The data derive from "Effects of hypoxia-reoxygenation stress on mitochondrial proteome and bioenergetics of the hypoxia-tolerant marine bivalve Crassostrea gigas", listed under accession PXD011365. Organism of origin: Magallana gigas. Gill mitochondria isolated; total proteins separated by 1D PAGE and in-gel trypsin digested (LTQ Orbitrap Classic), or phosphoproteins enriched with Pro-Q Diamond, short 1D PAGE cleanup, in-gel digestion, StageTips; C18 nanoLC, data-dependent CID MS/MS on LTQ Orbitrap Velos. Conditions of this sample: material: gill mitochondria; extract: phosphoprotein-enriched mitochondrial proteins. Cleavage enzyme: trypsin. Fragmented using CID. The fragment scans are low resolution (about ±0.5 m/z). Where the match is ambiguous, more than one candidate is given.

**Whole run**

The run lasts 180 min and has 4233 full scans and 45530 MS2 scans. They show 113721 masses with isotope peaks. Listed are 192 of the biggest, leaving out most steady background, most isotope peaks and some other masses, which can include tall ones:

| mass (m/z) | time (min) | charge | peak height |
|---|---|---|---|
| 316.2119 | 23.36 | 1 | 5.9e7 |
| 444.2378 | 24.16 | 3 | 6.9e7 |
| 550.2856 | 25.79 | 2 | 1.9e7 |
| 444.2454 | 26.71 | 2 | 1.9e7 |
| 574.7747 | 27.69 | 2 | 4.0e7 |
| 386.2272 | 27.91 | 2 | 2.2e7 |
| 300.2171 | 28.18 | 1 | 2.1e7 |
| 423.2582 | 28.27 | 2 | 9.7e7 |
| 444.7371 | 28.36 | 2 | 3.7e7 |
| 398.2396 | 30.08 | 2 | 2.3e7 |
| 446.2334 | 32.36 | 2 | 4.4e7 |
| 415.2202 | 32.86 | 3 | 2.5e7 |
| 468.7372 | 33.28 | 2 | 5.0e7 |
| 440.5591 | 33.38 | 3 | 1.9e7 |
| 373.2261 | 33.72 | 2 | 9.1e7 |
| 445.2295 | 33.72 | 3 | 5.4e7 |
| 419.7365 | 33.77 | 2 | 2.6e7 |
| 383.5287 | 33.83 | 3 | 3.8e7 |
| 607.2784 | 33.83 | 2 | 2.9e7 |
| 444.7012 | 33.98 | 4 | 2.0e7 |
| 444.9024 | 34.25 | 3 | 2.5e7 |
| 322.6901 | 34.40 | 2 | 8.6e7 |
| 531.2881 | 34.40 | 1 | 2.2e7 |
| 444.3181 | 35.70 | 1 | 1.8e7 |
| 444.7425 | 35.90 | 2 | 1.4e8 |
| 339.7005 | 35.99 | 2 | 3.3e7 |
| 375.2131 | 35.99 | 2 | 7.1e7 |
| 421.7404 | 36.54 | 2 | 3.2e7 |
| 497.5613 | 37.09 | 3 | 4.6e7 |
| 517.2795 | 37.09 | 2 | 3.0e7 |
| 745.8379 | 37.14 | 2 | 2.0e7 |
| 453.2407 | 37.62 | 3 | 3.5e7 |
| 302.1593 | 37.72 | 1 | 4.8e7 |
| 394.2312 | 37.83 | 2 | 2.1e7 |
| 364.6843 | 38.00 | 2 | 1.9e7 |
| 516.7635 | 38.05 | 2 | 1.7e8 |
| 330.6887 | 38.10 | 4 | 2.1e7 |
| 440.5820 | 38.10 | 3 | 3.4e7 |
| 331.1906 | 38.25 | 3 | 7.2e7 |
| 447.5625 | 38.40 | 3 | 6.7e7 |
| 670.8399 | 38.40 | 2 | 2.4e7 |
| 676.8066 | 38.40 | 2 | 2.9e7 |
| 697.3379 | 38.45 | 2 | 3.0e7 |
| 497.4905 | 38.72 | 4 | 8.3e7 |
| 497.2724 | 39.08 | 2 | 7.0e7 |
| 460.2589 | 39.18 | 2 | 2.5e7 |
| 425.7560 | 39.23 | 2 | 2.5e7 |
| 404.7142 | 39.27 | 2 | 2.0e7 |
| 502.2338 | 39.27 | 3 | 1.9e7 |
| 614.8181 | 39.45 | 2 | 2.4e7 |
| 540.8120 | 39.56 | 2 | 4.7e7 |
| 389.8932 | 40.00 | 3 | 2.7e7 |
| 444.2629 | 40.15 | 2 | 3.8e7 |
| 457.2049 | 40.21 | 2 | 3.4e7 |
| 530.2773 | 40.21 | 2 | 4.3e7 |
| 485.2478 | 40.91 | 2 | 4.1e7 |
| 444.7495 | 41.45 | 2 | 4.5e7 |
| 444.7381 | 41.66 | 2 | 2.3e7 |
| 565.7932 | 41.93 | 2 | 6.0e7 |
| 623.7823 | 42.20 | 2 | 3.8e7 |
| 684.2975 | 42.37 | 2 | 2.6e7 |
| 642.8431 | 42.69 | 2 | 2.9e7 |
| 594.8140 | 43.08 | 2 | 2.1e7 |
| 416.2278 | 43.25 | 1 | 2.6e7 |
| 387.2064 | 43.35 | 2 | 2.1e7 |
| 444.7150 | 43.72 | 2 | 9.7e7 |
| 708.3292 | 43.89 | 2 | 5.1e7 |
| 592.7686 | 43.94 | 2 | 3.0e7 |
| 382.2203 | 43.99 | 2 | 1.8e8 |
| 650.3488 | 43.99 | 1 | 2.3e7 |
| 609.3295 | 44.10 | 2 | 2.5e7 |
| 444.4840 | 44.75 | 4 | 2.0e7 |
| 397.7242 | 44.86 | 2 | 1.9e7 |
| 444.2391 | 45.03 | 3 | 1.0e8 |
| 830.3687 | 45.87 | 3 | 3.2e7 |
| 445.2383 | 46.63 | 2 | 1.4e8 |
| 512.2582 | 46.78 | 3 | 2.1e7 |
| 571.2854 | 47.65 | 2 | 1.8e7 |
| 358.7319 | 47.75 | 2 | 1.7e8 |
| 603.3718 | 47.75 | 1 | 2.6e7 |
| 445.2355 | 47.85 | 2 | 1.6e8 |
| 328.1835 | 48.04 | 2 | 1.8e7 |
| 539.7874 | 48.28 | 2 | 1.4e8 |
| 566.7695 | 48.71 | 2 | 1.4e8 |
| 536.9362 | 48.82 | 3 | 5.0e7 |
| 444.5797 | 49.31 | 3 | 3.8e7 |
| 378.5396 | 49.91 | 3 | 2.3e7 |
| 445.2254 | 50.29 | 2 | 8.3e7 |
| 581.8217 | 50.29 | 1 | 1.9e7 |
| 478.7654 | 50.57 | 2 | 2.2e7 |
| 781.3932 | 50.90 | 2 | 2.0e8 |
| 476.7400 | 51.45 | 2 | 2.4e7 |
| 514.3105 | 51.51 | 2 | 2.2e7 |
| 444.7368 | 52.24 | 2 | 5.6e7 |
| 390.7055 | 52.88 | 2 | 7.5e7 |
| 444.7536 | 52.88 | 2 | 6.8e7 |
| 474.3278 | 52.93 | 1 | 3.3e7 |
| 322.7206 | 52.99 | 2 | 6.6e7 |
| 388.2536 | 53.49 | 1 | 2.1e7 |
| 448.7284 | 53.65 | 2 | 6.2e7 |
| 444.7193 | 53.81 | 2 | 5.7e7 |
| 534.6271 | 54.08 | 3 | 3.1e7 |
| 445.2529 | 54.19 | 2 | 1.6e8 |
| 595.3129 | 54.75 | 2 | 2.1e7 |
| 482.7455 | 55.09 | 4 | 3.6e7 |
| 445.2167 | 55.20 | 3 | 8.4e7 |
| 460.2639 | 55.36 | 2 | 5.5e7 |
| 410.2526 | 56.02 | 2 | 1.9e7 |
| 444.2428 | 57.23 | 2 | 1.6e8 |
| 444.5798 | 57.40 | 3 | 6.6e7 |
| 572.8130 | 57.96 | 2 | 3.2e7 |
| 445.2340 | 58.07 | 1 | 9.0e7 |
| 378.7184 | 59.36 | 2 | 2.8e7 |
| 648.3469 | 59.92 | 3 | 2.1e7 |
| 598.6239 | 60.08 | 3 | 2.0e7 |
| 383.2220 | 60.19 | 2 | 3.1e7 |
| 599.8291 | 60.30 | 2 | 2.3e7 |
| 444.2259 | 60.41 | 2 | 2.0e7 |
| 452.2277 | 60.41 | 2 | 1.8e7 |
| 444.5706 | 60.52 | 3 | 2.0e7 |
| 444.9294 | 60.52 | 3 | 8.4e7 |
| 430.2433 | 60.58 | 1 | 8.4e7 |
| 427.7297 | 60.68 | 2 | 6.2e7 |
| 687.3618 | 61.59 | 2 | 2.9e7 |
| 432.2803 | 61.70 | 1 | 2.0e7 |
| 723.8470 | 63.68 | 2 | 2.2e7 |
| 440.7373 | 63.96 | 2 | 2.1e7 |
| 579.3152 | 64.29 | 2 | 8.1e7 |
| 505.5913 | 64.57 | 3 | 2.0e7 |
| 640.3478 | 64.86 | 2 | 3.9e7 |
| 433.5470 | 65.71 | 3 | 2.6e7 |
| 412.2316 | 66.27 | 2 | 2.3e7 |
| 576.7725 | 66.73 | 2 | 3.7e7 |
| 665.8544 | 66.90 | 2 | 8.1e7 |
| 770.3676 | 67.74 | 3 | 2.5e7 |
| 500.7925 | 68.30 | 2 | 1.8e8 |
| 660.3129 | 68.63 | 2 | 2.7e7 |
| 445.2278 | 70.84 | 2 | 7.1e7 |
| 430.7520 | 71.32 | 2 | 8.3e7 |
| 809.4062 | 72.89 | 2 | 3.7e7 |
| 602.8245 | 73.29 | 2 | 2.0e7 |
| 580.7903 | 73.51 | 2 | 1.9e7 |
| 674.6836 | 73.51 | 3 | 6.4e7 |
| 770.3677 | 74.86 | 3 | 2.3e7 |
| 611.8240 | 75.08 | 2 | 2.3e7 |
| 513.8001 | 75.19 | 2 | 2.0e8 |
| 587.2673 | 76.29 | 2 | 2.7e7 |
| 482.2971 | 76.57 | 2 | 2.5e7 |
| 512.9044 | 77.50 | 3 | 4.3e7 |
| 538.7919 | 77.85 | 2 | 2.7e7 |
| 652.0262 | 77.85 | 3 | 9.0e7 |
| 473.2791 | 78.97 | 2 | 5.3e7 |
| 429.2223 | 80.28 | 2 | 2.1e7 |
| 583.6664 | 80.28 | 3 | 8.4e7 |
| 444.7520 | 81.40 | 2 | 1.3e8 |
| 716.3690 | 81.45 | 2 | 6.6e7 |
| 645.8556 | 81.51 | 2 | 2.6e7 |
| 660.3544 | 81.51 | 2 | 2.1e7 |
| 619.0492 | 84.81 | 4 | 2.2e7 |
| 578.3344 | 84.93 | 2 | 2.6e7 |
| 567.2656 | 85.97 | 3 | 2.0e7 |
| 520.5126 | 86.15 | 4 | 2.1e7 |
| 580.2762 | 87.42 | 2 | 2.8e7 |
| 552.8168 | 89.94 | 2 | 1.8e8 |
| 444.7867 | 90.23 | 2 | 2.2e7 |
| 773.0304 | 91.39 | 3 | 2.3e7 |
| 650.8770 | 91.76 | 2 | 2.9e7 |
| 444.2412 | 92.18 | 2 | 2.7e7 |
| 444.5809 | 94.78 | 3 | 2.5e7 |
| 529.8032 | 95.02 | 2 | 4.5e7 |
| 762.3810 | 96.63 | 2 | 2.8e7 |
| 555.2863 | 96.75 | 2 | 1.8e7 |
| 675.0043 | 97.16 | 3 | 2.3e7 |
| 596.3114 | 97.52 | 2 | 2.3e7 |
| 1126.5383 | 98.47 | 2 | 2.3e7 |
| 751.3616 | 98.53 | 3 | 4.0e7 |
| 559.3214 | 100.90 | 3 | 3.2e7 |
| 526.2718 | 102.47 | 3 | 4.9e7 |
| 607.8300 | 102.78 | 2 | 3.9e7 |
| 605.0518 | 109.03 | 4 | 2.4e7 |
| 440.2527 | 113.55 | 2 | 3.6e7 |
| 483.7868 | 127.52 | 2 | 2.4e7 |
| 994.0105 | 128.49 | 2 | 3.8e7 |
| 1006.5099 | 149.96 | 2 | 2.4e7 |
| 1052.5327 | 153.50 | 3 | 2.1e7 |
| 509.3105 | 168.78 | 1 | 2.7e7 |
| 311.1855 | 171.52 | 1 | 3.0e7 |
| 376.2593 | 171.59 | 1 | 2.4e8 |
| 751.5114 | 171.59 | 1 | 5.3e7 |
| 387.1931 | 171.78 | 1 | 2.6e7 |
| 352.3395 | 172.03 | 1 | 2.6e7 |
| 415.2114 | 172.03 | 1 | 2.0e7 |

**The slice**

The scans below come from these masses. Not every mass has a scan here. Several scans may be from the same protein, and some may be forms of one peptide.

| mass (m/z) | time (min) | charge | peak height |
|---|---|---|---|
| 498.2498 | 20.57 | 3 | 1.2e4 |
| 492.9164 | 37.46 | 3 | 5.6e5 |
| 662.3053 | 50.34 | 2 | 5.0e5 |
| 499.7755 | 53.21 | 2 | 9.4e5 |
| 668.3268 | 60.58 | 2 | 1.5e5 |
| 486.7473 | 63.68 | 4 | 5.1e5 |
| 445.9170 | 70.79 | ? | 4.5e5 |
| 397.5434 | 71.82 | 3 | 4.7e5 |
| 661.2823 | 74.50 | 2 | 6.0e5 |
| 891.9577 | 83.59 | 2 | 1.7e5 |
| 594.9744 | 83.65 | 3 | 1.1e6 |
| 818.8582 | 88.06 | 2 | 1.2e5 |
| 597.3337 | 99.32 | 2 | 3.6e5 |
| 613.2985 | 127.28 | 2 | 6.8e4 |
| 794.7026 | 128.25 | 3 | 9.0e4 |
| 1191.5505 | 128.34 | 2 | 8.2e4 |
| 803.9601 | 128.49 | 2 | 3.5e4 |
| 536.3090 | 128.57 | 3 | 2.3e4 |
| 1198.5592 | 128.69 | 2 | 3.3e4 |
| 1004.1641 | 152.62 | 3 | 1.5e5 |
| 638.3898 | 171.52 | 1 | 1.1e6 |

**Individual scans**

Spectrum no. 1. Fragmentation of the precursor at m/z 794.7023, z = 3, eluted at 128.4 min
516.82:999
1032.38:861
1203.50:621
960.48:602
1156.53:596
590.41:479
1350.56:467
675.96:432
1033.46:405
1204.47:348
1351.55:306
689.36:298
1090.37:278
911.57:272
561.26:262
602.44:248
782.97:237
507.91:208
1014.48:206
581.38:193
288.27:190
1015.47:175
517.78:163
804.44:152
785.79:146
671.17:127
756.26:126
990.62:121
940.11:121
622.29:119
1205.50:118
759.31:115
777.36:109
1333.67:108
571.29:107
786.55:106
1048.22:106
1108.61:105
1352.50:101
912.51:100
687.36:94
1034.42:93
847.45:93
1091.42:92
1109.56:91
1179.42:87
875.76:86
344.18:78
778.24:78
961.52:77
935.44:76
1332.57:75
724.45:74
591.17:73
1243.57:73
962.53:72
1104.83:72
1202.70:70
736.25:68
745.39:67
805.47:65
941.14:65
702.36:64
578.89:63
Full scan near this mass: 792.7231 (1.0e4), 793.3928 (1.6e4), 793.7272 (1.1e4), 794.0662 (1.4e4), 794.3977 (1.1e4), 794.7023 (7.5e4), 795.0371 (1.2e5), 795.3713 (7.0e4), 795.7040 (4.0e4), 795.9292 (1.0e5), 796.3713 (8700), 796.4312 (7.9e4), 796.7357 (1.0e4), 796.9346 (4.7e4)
Peak labels:
288.27 → y2 +LR
561.26 → y5 +GTD
689.36 → y7 +GA
804.44 → y8 +D
935.44 → y9 +M
1032.38 → y10 +P
516.82 → y10²⁺
1179.42 → y11 +F
590.41 → y11²⁺
571.29 → b6
1090.37 → b10
1203.50 → b11 +I
602.44 → b11²⁺
1350.56 → b12 +F
675.96 → b12²⁺
724.45 → b13²⁺ +P
847.45 → b15²⁺ +MD
875.76 → b16²⁺ +G
911.57 → b17²⁺ +A
940.11 → b18²⁺ +G
990.62 → b19²⁺ +T
1048.22 → b20²⁺ +D
1104.83 → b21²⁺ +L
1014.48 → y10-H2O
581.38 → y11-H2O²⁺
702.36 → y13-H2O²⁺
1332.57 → b12-H2O
805.47 → y8+i
1033.46 → y10+i
1091.42 → b10+i
1204.47 → b11+i
1351.55 → b12+i
Assignment: LGSEALC(+57.02)TEEIFPMDGAGTDLR [very strong, 99%]
Protein: NADH-ubiquinone oxidoreductase 75 kDa subunit, mitochondrial (A0A8W8M7J7, Magallana gigas)

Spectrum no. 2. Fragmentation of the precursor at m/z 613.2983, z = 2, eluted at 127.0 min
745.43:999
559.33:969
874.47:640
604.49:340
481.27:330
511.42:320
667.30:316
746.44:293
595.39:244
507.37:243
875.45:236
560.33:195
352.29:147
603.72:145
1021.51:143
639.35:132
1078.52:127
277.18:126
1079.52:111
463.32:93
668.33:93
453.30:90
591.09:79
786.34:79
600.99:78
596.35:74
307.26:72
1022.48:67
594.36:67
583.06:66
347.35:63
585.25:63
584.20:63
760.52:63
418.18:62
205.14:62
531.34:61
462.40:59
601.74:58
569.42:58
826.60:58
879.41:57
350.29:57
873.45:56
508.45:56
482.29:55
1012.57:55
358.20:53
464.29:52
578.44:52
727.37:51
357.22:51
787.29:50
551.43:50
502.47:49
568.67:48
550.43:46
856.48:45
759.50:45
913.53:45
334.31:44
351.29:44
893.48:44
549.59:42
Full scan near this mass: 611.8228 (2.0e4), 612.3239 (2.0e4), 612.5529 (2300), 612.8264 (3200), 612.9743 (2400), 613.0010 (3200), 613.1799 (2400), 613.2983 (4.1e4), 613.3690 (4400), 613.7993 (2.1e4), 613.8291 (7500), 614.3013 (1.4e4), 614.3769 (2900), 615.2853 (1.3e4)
Peak labels:
347.35 → y3 +SLK
462.40 → y4 +D
559.33 → y5 +P
745.43 → y6 +W
874.47 → y7 +E
1021.51 → y8 +F
511.42 → y8²⁺
1078.52 → y9 +G
205.14 → b2 +FG
352.29 → b3 +F
481.27 → b4 +E
667.30 → b5 +W
879.41 → b7 +PD
1079.52 → b9 +SL
727.37 → y6-H2O
856.48 → y7-H2O
463.32 → b4-H2O
453.30 → a4
639.35 → a5
604.49 → precursor-H2O²⁺
482.29 → b4+i
560.33 → y5+i
668.33 → b5+i
746.44 → y6+i
875.45 → y7+i
1022.48 → y8+i
Assignment: FGFEWPDSLK [very strong, 99%]
Protein: Frizzled-7 (CGI_10027131, K1PPN7, Magallana gigas)

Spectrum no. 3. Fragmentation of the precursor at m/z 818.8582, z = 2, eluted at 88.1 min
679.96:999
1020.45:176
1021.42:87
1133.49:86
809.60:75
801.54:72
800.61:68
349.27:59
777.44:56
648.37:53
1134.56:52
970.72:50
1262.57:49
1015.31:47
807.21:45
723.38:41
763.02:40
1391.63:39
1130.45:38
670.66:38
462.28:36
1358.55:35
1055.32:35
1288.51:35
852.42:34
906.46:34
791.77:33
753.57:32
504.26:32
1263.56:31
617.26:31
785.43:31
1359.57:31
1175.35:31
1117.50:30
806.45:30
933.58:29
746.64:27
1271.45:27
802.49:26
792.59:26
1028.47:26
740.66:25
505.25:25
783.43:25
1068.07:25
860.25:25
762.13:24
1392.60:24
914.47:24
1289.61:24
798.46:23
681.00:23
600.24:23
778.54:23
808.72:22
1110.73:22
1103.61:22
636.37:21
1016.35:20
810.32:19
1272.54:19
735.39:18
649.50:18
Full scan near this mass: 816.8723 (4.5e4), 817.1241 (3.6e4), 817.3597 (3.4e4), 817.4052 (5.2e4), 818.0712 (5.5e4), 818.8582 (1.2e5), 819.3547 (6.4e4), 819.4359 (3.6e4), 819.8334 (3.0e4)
Peak labels:
349.27 → y3 +SDK
462.28 → y4 +I
648.37 → y5 +W
777.44 → y6 +E
906.46 → y7 +E
1020.45 → y8 +N
1133.49 → y9 +I
1262.57 → y10 +E
1391.63 → y11 +E
504.26 → b4
617.26 → b5 +I
860.25 → b7 +NE
1288.51 → b10 +EWI
600.24 → b5-NH3
1271.45 → b10-NH3
1358.55 → b11-NH3
649.50 → y5+i
778.54 → y6+i
1021.42 → y8+i
1134.56 → y9+i
1263.56 → y10+i
1272.54 → b10-NH3+i
1289.61 → b10+i
1359.57 → b11-NH3+i
1392.60 → y11+i
Assignment: MNEEINEEWISDK [very strong, 99%]
Protein: NADH-ubiquinone oxidoreductase 75 kDa subunit, mitochondrial (A0A8W8M7J7, Magallana gigas)

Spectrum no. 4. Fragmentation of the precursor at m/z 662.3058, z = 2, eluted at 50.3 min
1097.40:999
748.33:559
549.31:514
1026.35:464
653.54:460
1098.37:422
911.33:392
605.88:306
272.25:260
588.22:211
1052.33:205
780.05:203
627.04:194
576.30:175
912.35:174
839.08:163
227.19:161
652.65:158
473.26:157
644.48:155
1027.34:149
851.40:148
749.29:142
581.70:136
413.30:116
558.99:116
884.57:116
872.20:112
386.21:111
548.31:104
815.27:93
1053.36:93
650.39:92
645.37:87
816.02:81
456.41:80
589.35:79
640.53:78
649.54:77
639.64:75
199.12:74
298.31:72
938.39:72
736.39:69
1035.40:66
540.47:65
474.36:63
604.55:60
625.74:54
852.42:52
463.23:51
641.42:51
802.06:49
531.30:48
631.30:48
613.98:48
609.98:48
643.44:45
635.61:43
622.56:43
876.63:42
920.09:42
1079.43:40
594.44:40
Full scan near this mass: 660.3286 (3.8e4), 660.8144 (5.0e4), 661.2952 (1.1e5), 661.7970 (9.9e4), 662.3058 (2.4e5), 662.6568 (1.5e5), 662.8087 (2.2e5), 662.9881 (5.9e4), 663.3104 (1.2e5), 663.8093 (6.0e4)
Peak labels:
272.25 → y2 +PR
386.21 → y3 +N
473.26 → y4 +S
588.22 → y5 +D
748.33 → y6 +C(+57.02)
911.33 → y7 +Y
1026.35 → y8 +D
1097.40 → y9 +A
549.31 → y9²⁺
605.88 → y10²⁺ +L
227.19 → b2 +IL
298.31 → b3 +A
413.30 → b4 +D
576.30 → b5 +Y
736.39 → b6 +C(+57.02)
851.40 → b7 +D
938.39 → b8 +S
1052.33 → b9 +N
1079.43 → y9-H2O
1035.40 → b9-NH3
199.12 → a2
548.31 → a5
653.54 → precursor-H2O²⁺
474.36 → y4+i
589.35 → y5+i
749.29 → y6+i
852.42 → b7+i
912.35 → y7+i
1027.34 → y8+i
1053.36 → b9+i
1098.37 → y9+i
Assignment: ILADYC(+57.02)DSNPR [very strong, 99%]
Protein: Epimerase family protein SDR39U1 (CGI_10018948, K1R481, Magallana gigas)

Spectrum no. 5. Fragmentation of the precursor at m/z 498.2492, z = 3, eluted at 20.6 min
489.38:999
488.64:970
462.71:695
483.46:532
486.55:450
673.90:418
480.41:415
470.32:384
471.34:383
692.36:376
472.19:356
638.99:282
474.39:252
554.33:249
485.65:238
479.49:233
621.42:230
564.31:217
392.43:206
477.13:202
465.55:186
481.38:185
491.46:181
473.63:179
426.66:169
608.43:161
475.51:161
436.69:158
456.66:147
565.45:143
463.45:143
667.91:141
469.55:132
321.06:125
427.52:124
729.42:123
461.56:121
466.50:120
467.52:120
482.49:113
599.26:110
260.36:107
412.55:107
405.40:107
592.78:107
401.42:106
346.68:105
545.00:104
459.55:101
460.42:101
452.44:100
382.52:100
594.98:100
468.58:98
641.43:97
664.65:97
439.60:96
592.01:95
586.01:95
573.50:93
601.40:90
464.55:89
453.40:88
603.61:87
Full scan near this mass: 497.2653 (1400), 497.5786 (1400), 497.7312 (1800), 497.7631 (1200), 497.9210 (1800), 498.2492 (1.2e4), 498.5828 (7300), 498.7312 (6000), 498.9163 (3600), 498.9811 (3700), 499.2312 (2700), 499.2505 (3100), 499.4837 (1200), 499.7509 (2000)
Peak labels:
474.39 → y4
621.42 → y5 +M(+15.99)
692.36 → y6 +A
470.32 → y8²⁺ +SC(+57.02)
667.91 → y12²⁺
483.46 → b5
554.33 → b6 +A
641.43 → b7 +S
401.42 → b8²⁺ +C(+57.02)
608.43 → b12²⁺
673.90 → b13²⁺ +M
Assignment: SAKPVASC(+57.02)AM(+15.99)PVMK [strong, 95%]
Protein: NADH-ubiquinone oxidoreductase 75 kDa subunit, mitochondrial (A0A8W8M7J7, Magallana gigas)

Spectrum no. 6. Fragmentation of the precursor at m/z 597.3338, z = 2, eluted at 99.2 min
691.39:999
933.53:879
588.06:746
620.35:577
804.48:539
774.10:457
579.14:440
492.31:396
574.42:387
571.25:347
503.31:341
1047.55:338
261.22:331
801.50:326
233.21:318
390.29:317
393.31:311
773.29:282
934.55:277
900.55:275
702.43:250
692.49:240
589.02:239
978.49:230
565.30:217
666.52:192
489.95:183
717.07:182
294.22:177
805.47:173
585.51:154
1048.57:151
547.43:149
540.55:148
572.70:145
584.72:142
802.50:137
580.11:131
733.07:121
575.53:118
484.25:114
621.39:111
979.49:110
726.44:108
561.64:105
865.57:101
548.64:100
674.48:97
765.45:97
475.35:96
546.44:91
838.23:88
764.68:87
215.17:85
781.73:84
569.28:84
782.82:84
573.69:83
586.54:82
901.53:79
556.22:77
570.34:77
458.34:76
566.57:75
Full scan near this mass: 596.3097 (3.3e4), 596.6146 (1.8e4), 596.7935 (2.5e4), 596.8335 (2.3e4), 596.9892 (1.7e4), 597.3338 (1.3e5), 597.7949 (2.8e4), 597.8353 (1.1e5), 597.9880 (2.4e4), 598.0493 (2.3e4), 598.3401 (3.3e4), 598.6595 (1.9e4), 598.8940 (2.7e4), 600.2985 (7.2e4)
Peak labels:
294.22 → y2 +M(+15.99)K
393.31 → y3 +V
492.31 → y4 +V
620.35 → y5 +Q
691.39 → y6 +A
804.48 → y7 +L
933.53 → y8 +E
261.22 → b2 +LF
390.29 → b3 +E
503.31 → b4 +L
574.42 → b5 +A
702.43 → b6 +Q
801.50 → b7 +V
900.55 → b8 +V
1047.55 → b9 +M(+15.99)
458.34 → y8-H2O²⁺
556.22 → b5-H2O
233.21 → a2
475.35 → a4
588.06 → precursor-H2O²⁺
575.53 → b5+i
621.39 → y5+i
692.49 → y6+i
802.50 → b7+i
805.47 → y7+i
901.53 → b8+i
934.55 → y8+i
1048.57 → b9+i
Assignment: LFELAQVVM(+15.99)K [very strong, 99%]
Protein: Uncharacterized protein yfeX (CGI_10018053, K1RBF6, Magallana gigas)

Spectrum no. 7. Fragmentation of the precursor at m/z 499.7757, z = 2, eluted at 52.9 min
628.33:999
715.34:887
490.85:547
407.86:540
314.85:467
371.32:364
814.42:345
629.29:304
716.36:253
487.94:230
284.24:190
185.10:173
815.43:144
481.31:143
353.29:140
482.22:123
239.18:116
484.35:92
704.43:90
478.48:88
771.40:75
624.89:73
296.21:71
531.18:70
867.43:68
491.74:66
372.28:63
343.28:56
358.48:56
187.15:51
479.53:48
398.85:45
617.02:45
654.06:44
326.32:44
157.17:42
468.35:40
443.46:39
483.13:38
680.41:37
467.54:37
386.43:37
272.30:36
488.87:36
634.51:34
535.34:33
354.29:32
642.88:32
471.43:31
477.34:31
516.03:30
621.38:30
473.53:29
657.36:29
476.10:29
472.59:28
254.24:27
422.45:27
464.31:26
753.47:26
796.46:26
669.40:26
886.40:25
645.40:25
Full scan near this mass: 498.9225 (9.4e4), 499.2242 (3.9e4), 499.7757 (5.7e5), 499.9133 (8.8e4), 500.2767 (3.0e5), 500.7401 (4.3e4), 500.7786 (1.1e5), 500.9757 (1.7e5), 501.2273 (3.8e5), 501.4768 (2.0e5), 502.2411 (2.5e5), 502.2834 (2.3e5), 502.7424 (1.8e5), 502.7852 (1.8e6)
Peak labels:
531.18 → y5
628.33 → y6 +P
314.85 → y6²⁺
715.34 → y7 +S
814.42 → y8 +V
407.86 → y8²⁺
185.10 → b2 +LA
284.24 → b3 +V
371.32 → b4 +S
468.35 → b5 +P
753.47 → b8 +PGM
867.43 → y9-H2O
353.29 → b4-H2O
343.28 → a4
490.85 → precursor-H2O²⁺
354.29 → b4-H2O+i
372.28 → b4+i
629.29 → y6+i
716.36 → y7+i
815.43 → y8+i
Assignment: LAVSPPGMAR [very strong, 99%]
Protein: NADH-ubiquinone oxidoreductase 75 kDa subunit, mitochondrial (A0A8W8M7J7, Magallana gigas)

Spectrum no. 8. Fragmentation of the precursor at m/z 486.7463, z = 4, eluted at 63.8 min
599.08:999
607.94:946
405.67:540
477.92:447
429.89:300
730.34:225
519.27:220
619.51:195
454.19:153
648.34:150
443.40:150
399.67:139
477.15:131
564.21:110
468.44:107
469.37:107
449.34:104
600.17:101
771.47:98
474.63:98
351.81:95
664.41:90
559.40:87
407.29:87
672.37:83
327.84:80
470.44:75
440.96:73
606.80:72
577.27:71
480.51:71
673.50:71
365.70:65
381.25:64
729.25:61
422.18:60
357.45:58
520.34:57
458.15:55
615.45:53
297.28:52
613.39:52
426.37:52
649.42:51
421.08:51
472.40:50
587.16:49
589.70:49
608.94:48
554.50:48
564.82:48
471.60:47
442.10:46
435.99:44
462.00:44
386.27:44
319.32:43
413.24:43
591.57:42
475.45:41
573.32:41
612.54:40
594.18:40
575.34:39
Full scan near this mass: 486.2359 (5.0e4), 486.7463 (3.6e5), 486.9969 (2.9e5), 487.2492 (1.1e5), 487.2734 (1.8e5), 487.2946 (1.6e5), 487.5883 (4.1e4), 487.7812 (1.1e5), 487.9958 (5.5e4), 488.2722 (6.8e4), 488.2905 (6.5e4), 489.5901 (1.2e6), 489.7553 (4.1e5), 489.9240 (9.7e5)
Peak labels:
468.44 → y4
615.45 → y5 +F
559.40 → y11²⁺
607.94 → y12²⁺ +P
405.67 → y12³⁺
413.24 → b4
730.34 → b7 +GEM
599.08 → b6 or y12-H2O²⁺
Assignment: KGNLGEMPSSGGDVFIHAK [very strong, 98%]
Protein: Uncharacterized protein yfeX (CGI_10018053, K1RBF6, Magallana gigas)

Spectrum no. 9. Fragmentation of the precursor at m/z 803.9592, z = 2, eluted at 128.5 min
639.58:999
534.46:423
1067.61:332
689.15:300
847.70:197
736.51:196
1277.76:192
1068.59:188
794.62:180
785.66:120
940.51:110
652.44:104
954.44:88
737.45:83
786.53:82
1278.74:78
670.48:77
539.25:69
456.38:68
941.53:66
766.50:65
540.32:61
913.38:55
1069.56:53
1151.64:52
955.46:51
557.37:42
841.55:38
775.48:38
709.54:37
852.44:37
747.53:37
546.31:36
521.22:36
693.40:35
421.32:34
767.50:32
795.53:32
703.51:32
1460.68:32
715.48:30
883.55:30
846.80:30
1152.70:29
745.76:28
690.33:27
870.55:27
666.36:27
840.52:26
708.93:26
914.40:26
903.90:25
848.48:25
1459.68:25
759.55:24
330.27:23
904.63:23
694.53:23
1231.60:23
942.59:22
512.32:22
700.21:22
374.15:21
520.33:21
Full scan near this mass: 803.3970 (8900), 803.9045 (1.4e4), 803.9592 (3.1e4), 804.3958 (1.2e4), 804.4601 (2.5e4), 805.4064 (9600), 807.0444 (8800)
Peak labels:
456.38 → y4
652.44 → y6 +PV
709.54 → y7 +G
766.50 → y8 +G
1067.61 → y11 +PGF
534.46 → y11²⁺
1277.76 → y13 +PL
639.58 → y13²⁺
689.15 → y14²⁺ +V
330.27 → b3 +VMV
540.32 → b5 +PL
841.55 → b8 +PGF
1151.64 → b12
512.32 → a5
666.36 → a7
870.55 → a9
767.50 → y8+i
1068.59 → y11+i
1152.70 → b12+i
1278.74 → y13+i
Assignment: VMVPLPGFGGPVPALR [very strong, 99%]
Protein: Uncharacterized protein (A0A8W8K1U8, Magallana gigas)

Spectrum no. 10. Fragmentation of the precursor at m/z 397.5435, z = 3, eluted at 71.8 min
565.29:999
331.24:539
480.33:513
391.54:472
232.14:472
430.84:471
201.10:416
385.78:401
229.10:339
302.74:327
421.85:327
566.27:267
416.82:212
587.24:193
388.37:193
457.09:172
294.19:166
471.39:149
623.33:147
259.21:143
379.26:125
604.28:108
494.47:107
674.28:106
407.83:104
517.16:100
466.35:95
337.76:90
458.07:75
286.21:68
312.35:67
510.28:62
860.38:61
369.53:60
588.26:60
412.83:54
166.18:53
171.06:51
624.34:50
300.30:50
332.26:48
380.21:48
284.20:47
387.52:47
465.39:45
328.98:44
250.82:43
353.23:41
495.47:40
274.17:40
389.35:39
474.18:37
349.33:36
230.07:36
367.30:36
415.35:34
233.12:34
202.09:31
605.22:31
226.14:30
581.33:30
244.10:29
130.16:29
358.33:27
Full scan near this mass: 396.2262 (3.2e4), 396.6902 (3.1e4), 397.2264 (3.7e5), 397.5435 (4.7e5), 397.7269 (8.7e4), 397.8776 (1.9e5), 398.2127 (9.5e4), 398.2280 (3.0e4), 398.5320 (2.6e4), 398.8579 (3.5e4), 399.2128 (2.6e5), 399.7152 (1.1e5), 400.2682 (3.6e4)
Peak labels:
232.14 → y2 +GR
331.24 → y3 +V
517.16 → y4 +W
259.21 → y4²⁺
604.28 → y5 +S
302.74 → y5²⁺
367.30 → y6²⁺ +E
474.18 → y8²⁺ +TL
244.10 → b2 +DK
587.24 → b5 +TLE
294.19 → b5²⁺
674.28 → b6 +S
337.76 → b6²⁺
860.38 → b7 +W
430.84 → b7²⁺
480.33 → b8²⁺ +V
226.14 → b2-H2O
421.85 → b7-H2O²⁺
471.39 → b8-H2O²⁺
391.54 → precursor-H2O³⁺
588.26 → b5+i
605.22 → y5+i
Assignment: DKTLESWVGR [very strong, 99%]
Protein: Uncharacterized protein yfeX (CGI_10018053, K1RBF6, Magallana gigas)

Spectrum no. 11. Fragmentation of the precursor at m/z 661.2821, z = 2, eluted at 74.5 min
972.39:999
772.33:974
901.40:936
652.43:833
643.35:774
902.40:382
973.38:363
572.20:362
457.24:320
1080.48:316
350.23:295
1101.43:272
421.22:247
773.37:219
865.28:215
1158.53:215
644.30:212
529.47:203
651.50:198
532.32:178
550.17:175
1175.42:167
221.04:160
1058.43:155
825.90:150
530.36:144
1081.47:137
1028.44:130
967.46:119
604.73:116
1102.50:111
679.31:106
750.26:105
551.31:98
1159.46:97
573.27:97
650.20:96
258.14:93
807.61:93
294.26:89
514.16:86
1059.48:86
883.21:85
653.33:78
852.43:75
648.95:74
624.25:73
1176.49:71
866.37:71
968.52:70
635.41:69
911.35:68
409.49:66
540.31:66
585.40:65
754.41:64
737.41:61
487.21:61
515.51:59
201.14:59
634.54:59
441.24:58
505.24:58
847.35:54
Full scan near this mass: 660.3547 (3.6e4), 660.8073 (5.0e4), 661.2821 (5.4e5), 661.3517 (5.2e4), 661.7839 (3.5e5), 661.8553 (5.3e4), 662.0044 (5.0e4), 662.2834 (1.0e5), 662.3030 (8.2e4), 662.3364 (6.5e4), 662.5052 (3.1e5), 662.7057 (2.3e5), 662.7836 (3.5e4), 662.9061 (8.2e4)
Peak labels:
294.26 → y2 +FK
457.24 → y3 +Y
572.20 → y4 +N(+0.98)
643.35 → y5 +A
772.33 → y6 +E
901.40 → y7 +E
972.39 → y8 +A
487.21 → y8²⁺
1101.43 → y9 +E
1158.53 → y10 +G
221.04 → b2 +YG
350.23 → b3 +E
421.22 → b4 +A
550.17 → b5 +E
679.31 → b6 +E
750.26 → b7 +A
865.28 → b8 +N(+0.98)
1028.44 → b9 +Y
1175.42 → b10 +F
754.41 → y6-H2O
847.35 → b8-H2O
652.43 → precursor-H2O²⁺
573.27 → y4+i
644.30 → y5+i
773.37 → y6+i
866.37 → b8+i
902.40 → y7+i
973.38 → y8+i
1102.50 → y9+i
1159.46 → y10+i
1176.49 → b10+i
Assignment: YGEAEEAN(+0.98)YFK [very strong, 99%]
Protein: NADH-ubiquinone oxidoreductase 75 kDa subunit, mitochondrial (A0A8W8M7J7, Magallana gigas)

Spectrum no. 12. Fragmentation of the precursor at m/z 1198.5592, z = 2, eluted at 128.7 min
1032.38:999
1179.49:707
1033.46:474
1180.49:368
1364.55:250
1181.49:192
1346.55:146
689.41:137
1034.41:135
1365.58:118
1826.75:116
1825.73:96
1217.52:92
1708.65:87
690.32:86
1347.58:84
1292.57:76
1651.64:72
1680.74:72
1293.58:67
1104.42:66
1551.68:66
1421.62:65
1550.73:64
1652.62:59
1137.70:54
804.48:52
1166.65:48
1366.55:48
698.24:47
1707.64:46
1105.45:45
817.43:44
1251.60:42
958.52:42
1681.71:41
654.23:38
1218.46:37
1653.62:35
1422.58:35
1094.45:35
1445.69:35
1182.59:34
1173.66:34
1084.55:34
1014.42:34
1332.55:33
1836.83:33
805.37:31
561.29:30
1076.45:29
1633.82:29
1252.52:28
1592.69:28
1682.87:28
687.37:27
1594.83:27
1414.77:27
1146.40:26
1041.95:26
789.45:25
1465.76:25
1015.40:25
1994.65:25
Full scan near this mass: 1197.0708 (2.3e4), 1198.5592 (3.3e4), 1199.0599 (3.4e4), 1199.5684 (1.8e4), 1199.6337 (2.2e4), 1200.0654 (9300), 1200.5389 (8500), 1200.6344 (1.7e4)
Peak labels:
561.29 → y5
689.41 → y7 +GA
804.48 → y8 +D
1032.38 → y10 +PM
1179.49 → y11 +F
1292.57 → y12 +I
1421.62 → y13 +E
1550.73 → y14 +E
1651.64 → y15 +T
1825.73 → y16 +C(+71.04)
1104.42 → b10
1217.52 → b11 +I
1364.55 → b12 +F
1592.69 → b14 +PM
1707.64 → b15 +D
1014.42 → y10-H2O
1633.82 → y15-H2O
1346.55 → b12-H2O
1076.45 → a10
805.37 → y8+i
1033.46 → y10+i
1105.45 → b10+i
1180.49 → y11+i
1218.46 → b11+i
1293.58 → y12+i
1347.58 → b12-H2O+i
1365.58 → b12+i
1422.58 → y13+i
1551.68 → y14+i
1652.62 → y15+i
1826.75 → y16+i
Assignment: LGSEALC(+71.04)TEEIFPMDGAGTDLR [weak, 40%]
Protein: NADH-ubiquinone oxidoreductase 75 kDa subunit, mitochondrial (A0A8W8M7J7, Magallana gigas), if the peptide is right

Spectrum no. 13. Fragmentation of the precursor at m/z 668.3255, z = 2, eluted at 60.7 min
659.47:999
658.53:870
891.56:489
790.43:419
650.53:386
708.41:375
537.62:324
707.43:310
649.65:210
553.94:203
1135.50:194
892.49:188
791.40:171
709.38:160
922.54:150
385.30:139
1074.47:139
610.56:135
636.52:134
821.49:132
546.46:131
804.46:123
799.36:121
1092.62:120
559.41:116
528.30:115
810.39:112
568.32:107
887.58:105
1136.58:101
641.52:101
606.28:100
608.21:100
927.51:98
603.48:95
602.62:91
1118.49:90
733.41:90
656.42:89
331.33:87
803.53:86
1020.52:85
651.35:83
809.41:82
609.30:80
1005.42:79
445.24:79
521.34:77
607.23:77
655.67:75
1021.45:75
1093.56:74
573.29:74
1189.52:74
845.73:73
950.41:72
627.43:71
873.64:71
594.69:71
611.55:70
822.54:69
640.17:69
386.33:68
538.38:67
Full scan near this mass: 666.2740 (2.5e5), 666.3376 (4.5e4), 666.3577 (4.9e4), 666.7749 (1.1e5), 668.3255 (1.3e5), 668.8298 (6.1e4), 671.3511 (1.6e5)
Peak labels:
331.33 → y3 +LAK
573.29 → y5 +EI
733.41 → y6 +C(+57.02)
790.43 → y7 +G
891.56 → y8 +T
1020.52 → y9 +E
1135.50 → y10 +D
568.32 → y10²⁺
445.24 → b4
546.46 → b5 +T
603.48 → b6 +G
1005.42 → b9 +C(+57.02)EI
1118.49 → b10 +L
1189.52 → b11 +A
873.64 → y8-H2O
528.30 → b5-H2O
659.47 → precursor-H2O²⁺
791.40 → y7+i
1136.58 → y10+i
Assignment: LSDETGC(+57.02)EILAK [very strong, 99%]
Protein: Cysteine synthase 1 (CGI_10010546, K1P5D4, Magallana gigas)

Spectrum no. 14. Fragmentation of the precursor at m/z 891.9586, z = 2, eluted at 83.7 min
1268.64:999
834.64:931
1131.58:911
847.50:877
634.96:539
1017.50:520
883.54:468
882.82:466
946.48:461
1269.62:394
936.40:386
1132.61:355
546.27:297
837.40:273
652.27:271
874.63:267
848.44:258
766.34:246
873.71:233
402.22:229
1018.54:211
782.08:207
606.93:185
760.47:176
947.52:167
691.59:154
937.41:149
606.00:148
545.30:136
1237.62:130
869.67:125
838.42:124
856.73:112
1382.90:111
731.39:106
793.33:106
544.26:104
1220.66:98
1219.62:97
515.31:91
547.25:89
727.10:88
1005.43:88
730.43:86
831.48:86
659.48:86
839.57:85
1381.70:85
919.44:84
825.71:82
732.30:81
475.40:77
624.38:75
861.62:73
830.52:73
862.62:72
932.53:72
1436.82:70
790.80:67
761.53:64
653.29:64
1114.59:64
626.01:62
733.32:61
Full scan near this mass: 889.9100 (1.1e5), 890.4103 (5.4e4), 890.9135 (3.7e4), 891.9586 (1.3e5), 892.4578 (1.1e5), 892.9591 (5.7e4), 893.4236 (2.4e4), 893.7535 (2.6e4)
Peak labels:
475.40 → y4
546.27 → y5 +A
659.48 → y6 +I
760.47 → y7 +T
847.50 → y8 +S
946.48 → y9 +V
1017.50 → y10 +A
1131.58 → y11 +N
1268.64 → y12 +H
634.96 → y12²⁺
1381.70 → y13 +I
691.59 → y13²⁺
727.10 → y14²⁺ +A
790.80 → y15²⁺ +Q
834.64 → y16²⁺ +S
402.22 → b4
515.31 → b5 +I
652.27 → b6 +H
766.34 → b7 +N
837.40 → b8 +A
936.40 → b9 +V
1237.62 → b12 +STI
1436.82 → b14 +AQ
830.52 → y8-NH3
1114.59 → y11-NH3
626.01 → y12-H2O²⁺
782.08 → y15-H2O²⁺
919.44 → b9-NH3
1005.43 → b10-H2O
1219.62 → b12-H2O
1220.66 → b12-NH3
624.38 → a6
882.82 → precursor-H2O²⁺
547.25 → y5+i
653.29 → b6+i
761.53 → y7+i
838.42 → b8+i
848.44 → y8+i
937.41 → b9+i
947.52 → y9+i
1018.54 → y10+i
1132.61 → y11+i
1269.62 → y12+i
Assignment: DSQAIHNAVSTIAQTAR [very strong, 99%]
Protein: NADH-ubiquinone oxidoreductase 75 kDa subunit, mitochondrial (A0A8W8M7J7, Magallana gigas)

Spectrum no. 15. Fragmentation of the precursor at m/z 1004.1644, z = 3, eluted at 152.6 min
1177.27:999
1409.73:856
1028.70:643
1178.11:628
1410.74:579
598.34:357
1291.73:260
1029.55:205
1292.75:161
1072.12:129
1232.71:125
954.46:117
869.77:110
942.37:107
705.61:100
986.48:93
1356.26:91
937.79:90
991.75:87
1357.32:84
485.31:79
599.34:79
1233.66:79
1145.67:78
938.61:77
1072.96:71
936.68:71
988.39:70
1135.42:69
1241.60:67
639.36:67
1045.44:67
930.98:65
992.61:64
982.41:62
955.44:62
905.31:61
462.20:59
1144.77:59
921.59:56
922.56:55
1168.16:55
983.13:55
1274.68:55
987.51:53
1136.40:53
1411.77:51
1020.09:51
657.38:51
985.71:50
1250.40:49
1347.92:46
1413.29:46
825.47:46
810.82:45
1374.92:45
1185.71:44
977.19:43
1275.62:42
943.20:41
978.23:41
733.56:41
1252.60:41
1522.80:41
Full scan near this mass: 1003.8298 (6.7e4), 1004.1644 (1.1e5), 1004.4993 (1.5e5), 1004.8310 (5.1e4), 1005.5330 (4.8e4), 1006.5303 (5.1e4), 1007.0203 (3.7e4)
Peak labels:
462.20 → y4
825.47 → y7 +M(+15.99)TD
988.39 → y8 +Y
1135.42 → y9 +F
1250.40 → y10 +D
810.82 → y13²⁺ +KLE
1028.70 → y17²⁺
1072.12 → y18²⁺ +S
1177.27 → y20²⁺ +PL
1291.73 → y22²⁺ +TQ
1356.26 → y23²⁺ +E
942.37 → y24³⁺ +L
657.38 → b6
954.46 → b9 +PLS
937.79 → b17²⁺
1274.68 → b22²⁺
1374.92 → b24²⁺ +SI
639.36 → b6-H2O
955.44 → b9+i
1136.40 → y9+i
Assignment: GQLETQPLSPPLQKLEDFYM(+15.99)TDSISR as its M+1 isotope [strong, 85%]
Protein: NADH-ubiquinone oxidoreductase 75 kDa subunit, mitochondrial (A0A8W8M7J7, Magallana gigas)

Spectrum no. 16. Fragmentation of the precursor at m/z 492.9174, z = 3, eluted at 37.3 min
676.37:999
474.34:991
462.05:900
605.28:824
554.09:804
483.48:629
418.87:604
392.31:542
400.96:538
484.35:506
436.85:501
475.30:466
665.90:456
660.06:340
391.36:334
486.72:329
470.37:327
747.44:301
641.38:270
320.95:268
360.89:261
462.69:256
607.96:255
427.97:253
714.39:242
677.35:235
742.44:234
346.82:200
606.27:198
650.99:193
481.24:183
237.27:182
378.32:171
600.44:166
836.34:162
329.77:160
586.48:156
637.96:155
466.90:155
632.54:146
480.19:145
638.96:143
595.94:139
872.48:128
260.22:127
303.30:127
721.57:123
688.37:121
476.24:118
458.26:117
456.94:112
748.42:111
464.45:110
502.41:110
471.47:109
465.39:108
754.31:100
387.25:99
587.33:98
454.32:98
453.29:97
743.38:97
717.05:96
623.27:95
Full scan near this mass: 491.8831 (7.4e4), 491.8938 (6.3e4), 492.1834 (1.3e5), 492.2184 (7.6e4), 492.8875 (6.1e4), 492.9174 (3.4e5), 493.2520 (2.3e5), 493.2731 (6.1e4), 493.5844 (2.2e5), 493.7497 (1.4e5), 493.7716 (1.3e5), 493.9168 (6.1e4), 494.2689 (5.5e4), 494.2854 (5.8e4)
Against scan 5, the neutral mass is about 16.00 Da lighter. Recurring here: that scan's b5, b7 and y4. Shifted by that mass, divided by the ion's charge: that scan's b12²⁺ to 600.44, b13²⁺ to 665.90, y5 to 605.28, y6 to 676.37, y8²⁺ to 462.05.
Peak labels:
474.34 → y4
605.28 → y5 +M
676.37 → y6 +A
836.34 → y7 +C(+57.02)
418.87 → y7²⁺
462.05 → y8²⁺ +S
595.94 → y11²⁺ +PVA
660.06 → y12²⁺ +K
483.48 → b5
641.38 → b7 +AS
872.48 → b9 +C(+57.02)A
436.85 → b9²⁺
502.41 → b10²⁺ +M
600.44 → b12²⁺ +PV
665.90 → b13²⁺ +M
606.27 → y5+i
677.35 → y6+i
Assignment: SAKPVASC(+57.02)AMPVMK [very strong, 99%]
Protein: NADH-ubiquinone oxidoreductase 75 kDa subunit, mitochondrial (A0A8W8M7J7, Magallana gigas)

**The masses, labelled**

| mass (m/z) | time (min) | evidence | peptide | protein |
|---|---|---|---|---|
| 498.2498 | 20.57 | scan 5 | SAKPVASC(+57.02)AM(+15.99)PVMK | NADH-ubiquinone oxidoreductase 75 kDa subunit, mitochondrial (A0A8W8M7J7) |
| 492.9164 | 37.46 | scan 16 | SAKPVASC(+57.02)AMPVMK | NADH-ubiquinone oxidoreductase 75 kDa subunit, mitochondrial (A0A8W8M7J7) |
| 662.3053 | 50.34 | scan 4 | ILADYC(+57.02)DSNPR | Epimerase family protein SDR39U1 (K1R481) |
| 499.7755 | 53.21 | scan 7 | LAVSPPGMAR | NADH-ubiquinone oxidoreductase 75 kDa subunit, mitochondrial (A0A8W8M7J7) |
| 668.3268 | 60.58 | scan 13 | LSDETGC(+57.02)EILAK | Cysteine synthase 1 (K1P5D4) |
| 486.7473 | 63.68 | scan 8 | KGNLGEMPSSGGDVFIHAK | Uncharacterized protein yfeX (K1RBF6) |
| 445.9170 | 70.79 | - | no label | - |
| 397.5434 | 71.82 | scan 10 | DKTLESWVGR | Uncharacterized protein yfeX (K1RBF6) |
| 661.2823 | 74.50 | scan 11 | YGEAEEAN(+0.98)YFK | NADH-ubiquinone oxidoreductase 75 kDa subunit, mitochondrial (A0A8W8M7J7) |
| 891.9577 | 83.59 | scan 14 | DSQAIHNAVSTIAQTAR | NADH-ubiquinone oxidoreductase 75 kDa subunit, mitochondrial (A0A8W8M7J7) |
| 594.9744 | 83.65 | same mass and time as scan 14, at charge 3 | DSQAIHNAVSTIAQTAR | NADH-ubiquinone oxidoreductase 75 kDa subunit, mitochondrial (A0A8W8M7J7) |
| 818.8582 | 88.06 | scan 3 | MNEEINEEWISDK | NADH-ubiquinone oxidoreductase 75 kDa subunit, mitochondrial (A0A8W8M7J7) |
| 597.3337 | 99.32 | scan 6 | LFELAQVVM(+15.99)K | Uncharacterized protein yfeX (K1RBF6) |
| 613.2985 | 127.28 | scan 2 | FGFEWPDSLK | Frizzled-7 (K1PPN7) |
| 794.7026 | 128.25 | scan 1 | LGSEALC(+57.02)TEEIFPMDGAGTDLR | NADH-ubiquinone oxidoreductase 75 kDa subunit, mitochondrial (A0A8W8M7J7) |
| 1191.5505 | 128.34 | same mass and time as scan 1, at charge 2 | LGSEALC(+57.02)TEEIFPMDGAGTDLR | NADH-ubiquinone oxidoreductase 75 kDa subunit, mitochondrial (A0A8W8M7J7) |
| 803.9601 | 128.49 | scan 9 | VMVPLPGFGGPVPALR | Uncharacterized protein (A0A8W8K1U8) |
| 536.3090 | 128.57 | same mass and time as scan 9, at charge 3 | VMVPLPGFGGPVPALR | Uncharacterized protein (A0A8W8K1U8) |
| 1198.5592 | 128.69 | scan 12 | LGSEALC(+71.04)TEEIFPMDGAGTDLR (only a guess) | NADH-ubiquinone oxidoreductase 75 kDa subunit, mitochondrial (A0A8W8M7J7), if the peptide is right |
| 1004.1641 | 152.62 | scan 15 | GQLETQPLSPPLQKLEDFYM(+15.99)TDSISR as its M+1 isotope | NADH-ubiquinone oxidoreductase 75 kDa subunit, mitochondrial (A0A8W8M7J7) |
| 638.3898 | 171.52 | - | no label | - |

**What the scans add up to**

- Scans 1, 3, 5, 7, 11, 14, 15 and 16: 7 peptides of NADH-ubiquinone oxidoreductase 75 kDa subunit, mitochondrial (A0A8W8M7J7, Magallana gigas). These scans cover residues 87-100, 283-295, 367-388, 491-507, 614-623, 662-672 and 683-708 of its 729 residues. Scan 12 may belong here too.
- Scans 6, 8 and 10: 3 peptides of Uncharacterized protein yfeX (CGI_10018053, K1RBF6, Magallana gigas). These scans cover residues 103-121, 128-137 and 208-217 of its 354 residues.